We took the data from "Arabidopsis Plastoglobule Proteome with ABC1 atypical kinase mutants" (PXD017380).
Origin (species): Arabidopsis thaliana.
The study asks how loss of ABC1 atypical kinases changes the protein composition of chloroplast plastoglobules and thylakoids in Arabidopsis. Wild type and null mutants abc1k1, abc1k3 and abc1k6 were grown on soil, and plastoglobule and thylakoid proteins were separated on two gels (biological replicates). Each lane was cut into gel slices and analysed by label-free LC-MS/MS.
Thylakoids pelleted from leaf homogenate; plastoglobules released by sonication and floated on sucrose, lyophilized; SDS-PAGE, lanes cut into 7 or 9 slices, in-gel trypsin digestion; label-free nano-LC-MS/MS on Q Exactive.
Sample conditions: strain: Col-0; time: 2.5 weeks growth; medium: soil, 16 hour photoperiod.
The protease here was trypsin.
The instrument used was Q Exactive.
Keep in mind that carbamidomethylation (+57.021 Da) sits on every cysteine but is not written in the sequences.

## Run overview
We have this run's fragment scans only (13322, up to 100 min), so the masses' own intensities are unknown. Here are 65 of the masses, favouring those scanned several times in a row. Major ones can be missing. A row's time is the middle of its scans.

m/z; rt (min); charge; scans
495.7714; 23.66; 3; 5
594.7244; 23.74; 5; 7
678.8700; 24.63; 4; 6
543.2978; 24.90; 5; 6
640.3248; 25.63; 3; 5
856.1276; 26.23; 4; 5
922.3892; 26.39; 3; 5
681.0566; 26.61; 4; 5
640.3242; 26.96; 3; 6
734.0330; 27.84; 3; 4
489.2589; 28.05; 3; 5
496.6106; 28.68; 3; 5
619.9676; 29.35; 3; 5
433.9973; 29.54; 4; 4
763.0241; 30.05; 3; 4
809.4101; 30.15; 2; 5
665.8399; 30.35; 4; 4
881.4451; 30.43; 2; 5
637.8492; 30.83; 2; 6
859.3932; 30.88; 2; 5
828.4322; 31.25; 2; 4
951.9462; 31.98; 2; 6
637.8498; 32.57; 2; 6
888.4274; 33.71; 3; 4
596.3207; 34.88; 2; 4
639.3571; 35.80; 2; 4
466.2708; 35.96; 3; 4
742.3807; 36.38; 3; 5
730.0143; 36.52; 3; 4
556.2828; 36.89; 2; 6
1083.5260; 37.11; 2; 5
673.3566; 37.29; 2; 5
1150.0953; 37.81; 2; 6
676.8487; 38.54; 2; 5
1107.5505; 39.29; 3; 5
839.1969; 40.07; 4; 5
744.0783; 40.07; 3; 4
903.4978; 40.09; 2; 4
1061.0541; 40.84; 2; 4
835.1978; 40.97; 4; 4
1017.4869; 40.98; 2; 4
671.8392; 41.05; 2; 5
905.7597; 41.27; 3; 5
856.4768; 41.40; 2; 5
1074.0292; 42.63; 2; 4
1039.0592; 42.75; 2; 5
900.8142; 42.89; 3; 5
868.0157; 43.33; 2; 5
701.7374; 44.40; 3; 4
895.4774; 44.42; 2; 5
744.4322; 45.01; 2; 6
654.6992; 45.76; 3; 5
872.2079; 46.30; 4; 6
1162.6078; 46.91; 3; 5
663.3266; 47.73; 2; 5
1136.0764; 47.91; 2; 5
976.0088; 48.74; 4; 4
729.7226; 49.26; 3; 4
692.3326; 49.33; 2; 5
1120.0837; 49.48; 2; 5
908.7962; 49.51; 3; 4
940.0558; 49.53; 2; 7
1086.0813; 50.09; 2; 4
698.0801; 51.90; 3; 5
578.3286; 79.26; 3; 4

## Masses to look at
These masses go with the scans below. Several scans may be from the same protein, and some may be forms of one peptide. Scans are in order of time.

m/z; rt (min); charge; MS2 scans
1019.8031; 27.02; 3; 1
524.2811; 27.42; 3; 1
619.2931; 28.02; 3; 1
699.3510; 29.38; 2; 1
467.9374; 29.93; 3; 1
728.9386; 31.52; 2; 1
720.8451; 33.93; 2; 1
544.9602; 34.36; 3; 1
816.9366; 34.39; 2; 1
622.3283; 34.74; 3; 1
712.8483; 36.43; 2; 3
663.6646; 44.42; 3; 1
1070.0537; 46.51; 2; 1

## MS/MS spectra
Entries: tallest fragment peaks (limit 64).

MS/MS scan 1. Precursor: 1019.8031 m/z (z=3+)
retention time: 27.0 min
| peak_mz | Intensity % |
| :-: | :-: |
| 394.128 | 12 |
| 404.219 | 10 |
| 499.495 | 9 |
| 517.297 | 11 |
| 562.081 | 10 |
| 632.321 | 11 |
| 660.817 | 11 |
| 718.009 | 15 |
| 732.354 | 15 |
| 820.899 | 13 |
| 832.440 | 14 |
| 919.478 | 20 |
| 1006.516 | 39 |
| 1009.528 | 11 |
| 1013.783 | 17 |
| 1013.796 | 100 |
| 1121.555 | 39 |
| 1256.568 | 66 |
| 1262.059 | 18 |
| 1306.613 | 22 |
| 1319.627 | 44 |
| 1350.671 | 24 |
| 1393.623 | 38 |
Assigned peaks: [(404.219, "y3+"), (517.297, "y4+"), (632.321, "y5+"), (832.440, "y7+"), (919.478, "y8+"), (1006.516, "y9+"), (1319.627, "y12+"), (732.354, "y14++"), (1256.568, "y25++"), (1262.059, "b27-H2O++"), (1013.796, "precursor-H2O+++")]
ID: QGSSSVSGTRPSDSSSSSGPTDSSSLDIEQK
Estimated probability: 90%
Protein: Uncharacterized protein (At3g19240, A0A384LQM2)

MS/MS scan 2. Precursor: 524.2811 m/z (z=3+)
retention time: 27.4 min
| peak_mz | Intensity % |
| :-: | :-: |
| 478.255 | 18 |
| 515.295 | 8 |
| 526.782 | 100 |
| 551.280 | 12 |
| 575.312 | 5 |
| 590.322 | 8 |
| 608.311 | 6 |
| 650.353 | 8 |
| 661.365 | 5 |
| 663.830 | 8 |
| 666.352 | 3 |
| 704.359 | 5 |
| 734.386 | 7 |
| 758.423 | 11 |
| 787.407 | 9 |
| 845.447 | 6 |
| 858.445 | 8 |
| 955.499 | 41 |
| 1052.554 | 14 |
Assigned peaks: [(551.280, "y5+"), (650.353, "y6+"), (787.407, "y7+"), (858.445, "y8+"), (955.499, "y9+"), (478.255, "y9++"), (1052.554, "y10+"), (526.782, "y10++"), (608.311, "y11++"), (663.830, "y12-H2O++")]
ID: LIEYPPAHVSTSTR
Estimated probability: 99%
Protein: Multicopper oxidase LPR2 (LPR2, Q949X9)

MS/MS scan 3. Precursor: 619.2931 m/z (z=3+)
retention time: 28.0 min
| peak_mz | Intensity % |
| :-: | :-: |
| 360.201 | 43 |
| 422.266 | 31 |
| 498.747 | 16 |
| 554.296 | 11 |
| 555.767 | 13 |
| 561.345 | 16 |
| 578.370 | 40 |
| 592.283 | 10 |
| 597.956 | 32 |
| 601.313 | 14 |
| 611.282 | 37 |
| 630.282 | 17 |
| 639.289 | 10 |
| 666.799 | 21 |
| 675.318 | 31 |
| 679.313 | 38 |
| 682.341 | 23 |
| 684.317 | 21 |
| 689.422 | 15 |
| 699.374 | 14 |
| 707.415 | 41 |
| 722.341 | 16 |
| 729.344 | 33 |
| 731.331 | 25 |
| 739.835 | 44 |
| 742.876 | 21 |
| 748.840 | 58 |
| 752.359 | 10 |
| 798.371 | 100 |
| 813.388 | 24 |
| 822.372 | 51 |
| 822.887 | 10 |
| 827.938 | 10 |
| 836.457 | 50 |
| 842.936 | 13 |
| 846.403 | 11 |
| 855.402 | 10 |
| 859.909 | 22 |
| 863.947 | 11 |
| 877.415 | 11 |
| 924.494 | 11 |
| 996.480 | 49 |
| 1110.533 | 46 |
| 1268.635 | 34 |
Assigned peaks: [(578.370, "y5+"), (707.415, "y6+"), (836.457, "y7+"), (996.480, "y8+"), (498.747, "y8++"), (1110.533, "y9+"), (555.767, "y9++"), (684.317, "y11++"), (748.840, "y12++"), (798.371, "y13++"), (360.201, "b3+"), (561.345, "y5-NH3+"), (611.282, "y10-NH3++"), (675.318, "y11-H2O++"), (739.835, "y12-H2O++"), (846.403, "y14-NH3++"), (682.341, "b6-CH4SO+")]
ID: M(ox)LVEEQNCEEGVFKK
Estimated probability: 99%
Protein: Pentatricopeptide repeat-containing protein At4g16390, chloroplastic (P67, Q8GWE0)

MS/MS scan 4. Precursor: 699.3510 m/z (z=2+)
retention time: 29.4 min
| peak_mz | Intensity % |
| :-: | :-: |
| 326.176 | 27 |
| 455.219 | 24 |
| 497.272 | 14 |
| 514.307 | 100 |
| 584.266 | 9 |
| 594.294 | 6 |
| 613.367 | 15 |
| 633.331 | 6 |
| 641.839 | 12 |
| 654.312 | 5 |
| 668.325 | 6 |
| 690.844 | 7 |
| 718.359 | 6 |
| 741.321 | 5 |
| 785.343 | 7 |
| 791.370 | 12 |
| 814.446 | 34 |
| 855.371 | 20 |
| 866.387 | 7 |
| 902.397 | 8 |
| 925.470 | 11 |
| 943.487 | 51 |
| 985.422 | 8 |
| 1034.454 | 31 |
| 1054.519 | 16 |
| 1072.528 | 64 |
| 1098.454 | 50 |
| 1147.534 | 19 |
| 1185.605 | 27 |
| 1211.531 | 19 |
Assigned peaks: [(514.307, "y5+"), (613.367, "y6+"), (814.446, "y8+"), (943.487, "y9+"), (1072.528, "y10+"), (1185.605, "y11+"), (641.839, "y12++"), (326.176, "b3+"), (455.219, "b4+"), (584.266, "b5+"), (785.343, "b7+"), (497.272, "y5-NH3+"), (925.470, "y9-H2O+"), (1054.519, "y10-H2O+"), (633.331, "y12-NH3++"), (866.387, "b8-H2O+"), (690.844, "precursor-NH3++")]
ID: DPLEENSVPNGVK
Estimated probability: 99%
Protein: Protein LUTEIN DEFICIENT 5, chloroplastic (CYP97A3, Q93VK5)

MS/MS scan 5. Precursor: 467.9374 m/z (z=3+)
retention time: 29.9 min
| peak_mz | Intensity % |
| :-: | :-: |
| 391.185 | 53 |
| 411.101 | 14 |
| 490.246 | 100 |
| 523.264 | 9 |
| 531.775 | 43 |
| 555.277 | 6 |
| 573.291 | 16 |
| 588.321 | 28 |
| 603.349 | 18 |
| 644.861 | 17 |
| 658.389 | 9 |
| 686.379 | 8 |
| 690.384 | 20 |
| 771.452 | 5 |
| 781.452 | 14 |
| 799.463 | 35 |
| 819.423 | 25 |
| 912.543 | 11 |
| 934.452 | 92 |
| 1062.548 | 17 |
Assigned peaks: [(603.349, "y5+"), (690.384, "y6+"), (819.423, "y7+"), (934.452, "y8+"), (1062.548, "y9+"), (531.775, "y9++"), (588.321, "y10++"), (644.861, "y11++"), (799.463, "b7+"), (912.543, "b8+"), (523.264, "y9-NH3++"), (781.452, "b7-H2O+")]
ID: ILLKDESIVESR
Estimated probability: 99%
Protein: Uncharacterized protein (At3g19240, A0A384LQM2)

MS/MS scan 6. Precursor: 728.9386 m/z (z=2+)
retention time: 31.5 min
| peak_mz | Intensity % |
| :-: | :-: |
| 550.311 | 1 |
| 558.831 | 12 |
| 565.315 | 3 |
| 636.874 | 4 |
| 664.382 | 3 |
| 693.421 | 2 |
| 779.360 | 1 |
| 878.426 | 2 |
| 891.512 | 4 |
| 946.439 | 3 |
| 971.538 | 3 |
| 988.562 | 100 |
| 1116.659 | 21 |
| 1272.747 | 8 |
Assigned peaks: [(565.315, "y4+"), (664.382, "y5+"), (891.512, "y7+"), (988.562, "y8+"), (1116.659, "y9+"), (558.831, "y9++"), (1272.747, "y11+"), (636.874, "y11++"), (693.421, "y12++"), (971.538, "y8-NH3+")]
ID: ALGVKPNLVIYNR
Estimated probability: 99%
Protein: Pentatricopeptide repeat-containing protein At4g16390, chloroplastic (P67, Q8GWE0)

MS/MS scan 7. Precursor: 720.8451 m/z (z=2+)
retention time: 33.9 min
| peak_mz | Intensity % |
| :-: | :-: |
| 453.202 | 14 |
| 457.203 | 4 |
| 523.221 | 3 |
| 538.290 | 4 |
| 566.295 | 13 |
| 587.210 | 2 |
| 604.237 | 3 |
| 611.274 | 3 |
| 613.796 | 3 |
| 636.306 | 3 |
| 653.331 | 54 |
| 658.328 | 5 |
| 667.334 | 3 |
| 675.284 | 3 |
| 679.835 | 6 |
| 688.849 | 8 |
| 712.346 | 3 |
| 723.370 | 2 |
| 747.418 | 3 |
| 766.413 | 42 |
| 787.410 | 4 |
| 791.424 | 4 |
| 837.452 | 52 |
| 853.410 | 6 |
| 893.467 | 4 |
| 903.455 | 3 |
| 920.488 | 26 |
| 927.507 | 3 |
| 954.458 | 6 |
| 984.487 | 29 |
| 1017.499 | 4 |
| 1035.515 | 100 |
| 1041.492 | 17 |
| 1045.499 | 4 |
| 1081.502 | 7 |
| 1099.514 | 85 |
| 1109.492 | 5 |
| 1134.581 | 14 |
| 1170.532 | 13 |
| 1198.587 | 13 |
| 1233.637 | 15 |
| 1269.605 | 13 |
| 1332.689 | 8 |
Assigned peaks: [(453.202, "y3+"), (566.295, "y4+"), (653.331, "y5+"), (766.413, "y6+"), (837.452, "y7+"), (984.487, "y8+"), (1099.514, "y9+"), (1198.587, "y10+"), (457.203, "b5+"), (604.237, "b6+"), (675.284, "b7+"), (636.306, "y5-NH3+"), (920.488, "y8-CH4SO+"), (1035.515, "y9-CH4SO+"), (1081.502, "y9-H2O+"), (1134.581, "y10-CH4SO+"), (587.210, "b6-NH3+"), (688.849, "precursor-CH4SO++")]
ID: AGNVDM(ox)ALSLYDR
Estimated probability: 99%
Protein: Pentatricopeptide repeat-containing protein At4g16390, chloroplastic (P67, Q8GWE0)

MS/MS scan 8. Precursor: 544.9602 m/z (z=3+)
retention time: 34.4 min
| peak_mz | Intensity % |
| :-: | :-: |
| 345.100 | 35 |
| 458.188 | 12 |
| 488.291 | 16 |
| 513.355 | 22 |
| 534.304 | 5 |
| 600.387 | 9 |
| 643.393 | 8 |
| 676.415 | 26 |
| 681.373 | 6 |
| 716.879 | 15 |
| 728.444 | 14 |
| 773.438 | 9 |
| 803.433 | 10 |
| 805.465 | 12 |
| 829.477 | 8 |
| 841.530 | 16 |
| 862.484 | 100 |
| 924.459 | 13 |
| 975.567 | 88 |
Assigned peaks: [(513.355, "y4+"), (676.415, "y5+"), (805.465, "y6+"), (862.484, "y7+"), (975.567, "y8+"), (488.291, "y8++"), (716.879, "y12++"), (458.188, "internal-IDND")]
ID: SIDNDILGEYPIKR
Estimated probability: 90%
Protein: Protein LUTEIN DEFICIENT 5, chloroplastic (CYP97A3, Q93VK5)

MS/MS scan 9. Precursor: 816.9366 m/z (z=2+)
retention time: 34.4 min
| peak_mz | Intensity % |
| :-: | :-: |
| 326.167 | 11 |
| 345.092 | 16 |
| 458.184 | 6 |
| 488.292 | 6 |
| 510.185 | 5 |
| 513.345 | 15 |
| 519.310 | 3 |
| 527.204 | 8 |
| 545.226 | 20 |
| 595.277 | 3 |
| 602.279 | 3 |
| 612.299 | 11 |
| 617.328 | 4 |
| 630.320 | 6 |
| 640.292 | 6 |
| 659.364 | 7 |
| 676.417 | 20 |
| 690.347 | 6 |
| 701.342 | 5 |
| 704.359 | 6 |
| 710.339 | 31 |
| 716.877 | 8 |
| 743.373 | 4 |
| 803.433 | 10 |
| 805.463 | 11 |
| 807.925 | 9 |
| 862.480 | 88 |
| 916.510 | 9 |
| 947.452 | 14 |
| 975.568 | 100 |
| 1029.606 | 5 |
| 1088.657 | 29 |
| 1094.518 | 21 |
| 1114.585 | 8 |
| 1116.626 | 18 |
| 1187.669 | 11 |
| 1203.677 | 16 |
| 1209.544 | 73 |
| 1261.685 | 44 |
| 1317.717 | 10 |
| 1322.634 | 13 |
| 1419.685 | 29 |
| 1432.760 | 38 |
Same neutral mass as scan 8, in a different charge state and at about the same time. Shared peaks include that scan's y4+, y5+, y6+, y7+, y8+, y8++ and y12++.
Assigned peaks: [(513.345, "y4+"), (676.417, "y5+"), (805.463, "y6+"), (862.480, "y7+"), (975.568, "y8+"), (488.292, "y8++"), (1088.657, "y9+"), (1203.677, "y10+"), (1317.717, "y11+"), (659.364, "y11++"), (1432.760, "y12+"), (716.877, "y12++"), (545.226, "b5+"), (527.204, "b5-H2O+"), (640.292, "b6-H2O+"), (807.925, "precursor-H2O++")]
ID: SIDNDILGEYPIKR
Estimated probability: 99%
Protein: Protein LUTEIN DEFICIENT 5, chloroplastic (CYP97A3, Q93VK5)
Probably co-isolated: VNPIDFENSEGNLGK [z=2] - y6+ 617.328, y7+ 704.359, y9+ 947.452, y10+ 1094.518, y11+ 1209.544, y12+ 1322.634, y13+ 1419.685

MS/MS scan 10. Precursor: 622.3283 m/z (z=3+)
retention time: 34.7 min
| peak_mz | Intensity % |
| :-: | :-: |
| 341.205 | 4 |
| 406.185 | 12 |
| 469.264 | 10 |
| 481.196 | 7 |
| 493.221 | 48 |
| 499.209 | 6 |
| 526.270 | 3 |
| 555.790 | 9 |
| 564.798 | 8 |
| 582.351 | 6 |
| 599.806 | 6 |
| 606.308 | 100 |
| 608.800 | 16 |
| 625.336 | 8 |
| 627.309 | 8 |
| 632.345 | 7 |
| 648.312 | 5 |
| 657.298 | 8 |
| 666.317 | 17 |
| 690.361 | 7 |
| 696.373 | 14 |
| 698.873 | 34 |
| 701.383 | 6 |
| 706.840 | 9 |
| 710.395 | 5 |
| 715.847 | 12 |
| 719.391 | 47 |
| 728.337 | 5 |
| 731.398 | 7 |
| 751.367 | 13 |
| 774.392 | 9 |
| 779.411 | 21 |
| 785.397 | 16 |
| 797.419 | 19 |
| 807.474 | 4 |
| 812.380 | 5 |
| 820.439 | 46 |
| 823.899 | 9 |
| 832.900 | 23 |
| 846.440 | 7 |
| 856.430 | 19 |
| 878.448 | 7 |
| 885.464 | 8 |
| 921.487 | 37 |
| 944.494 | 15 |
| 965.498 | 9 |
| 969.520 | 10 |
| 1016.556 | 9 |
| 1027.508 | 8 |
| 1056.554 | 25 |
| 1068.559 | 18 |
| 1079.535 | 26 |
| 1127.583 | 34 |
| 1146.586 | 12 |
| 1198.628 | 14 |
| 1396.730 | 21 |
Assigned peaks: [(406.185, "y3+"), (493.221, "y4+"), (606.308, "y5+"), (719.391, "y6+"), (820.439, "y7+"), (921.487, "y8+"), (1068.559, "y9+"), (625.336, "b6+"), (696.373, "b7+"), (797.419, "b8+"), (944.494, "b9+"), (1146.586, "b11+"), (701.383, "y6-H2O+"), (526.270, "y9-NH3++"), (779.411, "b8-H2O+")]
ID: GIKPDNATFTTIISCAR
Estimated probability: 99%
Protein: Pentatricopeptide repeat-containing protein At4g16390, chloroplastic (P67, Q8GWE0)
Probably co-isolated: IINEPTAASLAYGFDRK [z=3] - y6+ 785.397, y8+ 969.520, y9+ 1056.554, y11+ 1198.628, y13+ 1396.730

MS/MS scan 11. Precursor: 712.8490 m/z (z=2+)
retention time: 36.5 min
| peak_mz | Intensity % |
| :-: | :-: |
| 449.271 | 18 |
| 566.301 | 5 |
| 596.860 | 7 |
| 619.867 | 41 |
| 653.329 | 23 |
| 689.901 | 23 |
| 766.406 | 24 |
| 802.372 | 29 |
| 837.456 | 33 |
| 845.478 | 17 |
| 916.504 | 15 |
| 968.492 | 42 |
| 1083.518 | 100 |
Compared with scan 7, this peptide measures about 15.99 Da lighter. Shared peaks include that scan's y4+, y5+, y6+ and y7+. Shifted by that mass: scan 7's y8+ to 968.492, y9+ to 1083.518.
Assigned peaks: [(566.301, "y4+"), (653.329, "y5+"), (766.406, "y6+"), (837.456, "y7+"), (968.492, "y8+"), (1083.518, "y9+")]
ID: AGNVDMALSLYDR
Estimated probability: 99%
Protein: Pentatricopeptide repeat-containing protein At4g16390, chloroplastic (P67, Q8GWE0)

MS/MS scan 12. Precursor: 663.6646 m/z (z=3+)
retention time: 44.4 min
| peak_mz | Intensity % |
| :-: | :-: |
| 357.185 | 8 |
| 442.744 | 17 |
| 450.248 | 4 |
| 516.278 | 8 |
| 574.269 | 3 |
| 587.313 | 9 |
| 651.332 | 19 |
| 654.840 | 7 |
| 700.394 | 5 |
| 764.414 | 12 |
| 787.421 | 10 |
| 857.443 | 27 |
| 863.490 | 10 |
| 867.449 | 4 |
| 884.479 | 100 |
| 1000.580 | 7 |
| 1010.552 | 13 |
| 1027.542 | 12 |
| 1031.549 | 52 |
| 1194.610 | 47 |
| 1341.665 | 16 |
Assigned peaks: [(450.248, "y3+"), (587.313, "y4+"), (700.394, "y5+"), (787.421, "y6+"), (884.479, "y7+"), (442.744, "y7++"), (1031.549, "y8+"), (516.278, "y8++"), (1194.610, "y9+"), (357.185, "b3+"), (867.449, "y7-NH3+")]
ID: DQIGSFFYFPSLHFQR
Estimated probability: 99%
Protein: Monocopper oxidase-like protein SKU5 (SKU5, Q9SU40)
Probably co-isolated: QGMFVIPFMTR [z=2] - y5+ 651.332, y6+ 764.414, y7+ 863.490, y8+ 1010.552

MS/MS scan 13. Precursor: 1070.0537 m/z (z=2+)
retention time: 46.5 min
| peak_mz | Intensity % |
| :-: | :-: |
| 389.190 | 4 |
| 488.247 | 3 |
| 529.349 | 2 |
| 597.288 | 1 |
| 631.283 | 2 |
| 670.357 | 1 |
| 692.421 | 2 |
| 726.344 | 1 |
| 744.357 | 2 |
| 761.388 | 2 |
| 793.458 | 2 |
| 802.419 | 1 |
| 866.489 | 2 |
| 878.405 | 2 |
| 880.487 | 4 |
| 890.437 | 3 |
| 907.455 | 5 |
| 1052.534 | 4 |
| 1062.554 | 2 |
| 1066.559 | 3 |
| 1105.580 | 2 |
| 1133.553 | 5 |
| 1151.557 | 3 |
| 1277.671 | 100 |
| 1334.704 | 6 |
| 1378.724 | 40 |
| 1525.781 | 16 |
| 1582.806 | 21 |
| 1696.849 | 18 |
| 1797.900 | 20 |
Assigned peaks: [(529.349, "y5+"), (692.421, "y6+"), (793.458, "y7+"), (880.487, "y8+"), (1066.559, "y9+"), (1277.671, "y11+"), (1378.724, "y12+"), (1525.781, "y13+"), (1582.806, "y14+"), (1696.849, "y15+"), (1797.900, "y16+"), (761.388, "b7+"), (890.437, "y16-H2O++"), (597.288, "b6-NH3+"), (744.357, "b7-NH3+")]
ID: DLITNGFTPNWSTYAALVR
Estimated probability: 99%
Protein: Pentatricopeptide repeat-containing protein At4g16390, chloroplastic (P67, Q8GWE0)

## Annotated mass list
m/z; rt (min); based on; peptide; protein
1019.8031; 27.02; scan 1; QGSSSVSGTRPSDSSSSSGPTDSSSLDIEQK; Uncharacterized protein (A0A384LQM2)
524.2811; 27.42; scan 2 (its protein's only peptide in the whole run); LIEYPPAHVSTSTR; LPR2 (rests on one peptide)
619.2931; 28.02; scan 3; M(ox)LVEEQNCEEGVFKK; P67
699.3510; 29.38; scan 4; DPLEENSVPNGVK; CYP97A3
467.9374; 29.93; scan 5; ILLKDESIVESR; Uncharacterized protein (A0A384LQM2)
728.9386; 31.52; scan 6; ALGVKPNLVIYNR; P67
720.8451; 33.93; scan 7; AGNVDM(ox)ALSLYDR; P67
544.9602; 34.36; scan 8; SIDNDILGEYPIKR; CYP97A3
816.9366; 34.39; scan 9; SIDNDILGEYPIKR; CYP97A3
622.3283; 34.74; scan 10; GIKPDNATFTTIISCAR; P67
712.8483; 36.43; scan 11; AGNVDMALSLYDR; P67
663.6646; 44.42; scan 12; DQIGSFFYFPSLHFQR; SKU5
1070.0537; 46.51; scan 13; DLITNGFTPNWSTYAALVR; P67

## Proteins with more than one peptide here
- Scans 1 and 5: 2 peptides of Uncharacterized protein (At3g19240, A0A384LQM2). These scans cover residues 37-67 and 601-612 of its 648 residues.
- Scans 3, 6, 7, 10, 11 and 13: 5 peptides of Pentatricopeptide repeat-containing protein At4g16390, chloroplastic (P67, Q8GWE0). These scans cover residues 205-221, 258-270, 308-320, 340-358 and 529-543 of its 702 residues.
- Scans 4, 8 and 9: 2 peptides of Protein LUTEIN DEFICIENT 5, chloroplastic (CYP97A3, Q93VK5). These scans cover residues 37-49 and 448-461 of its 595 residues.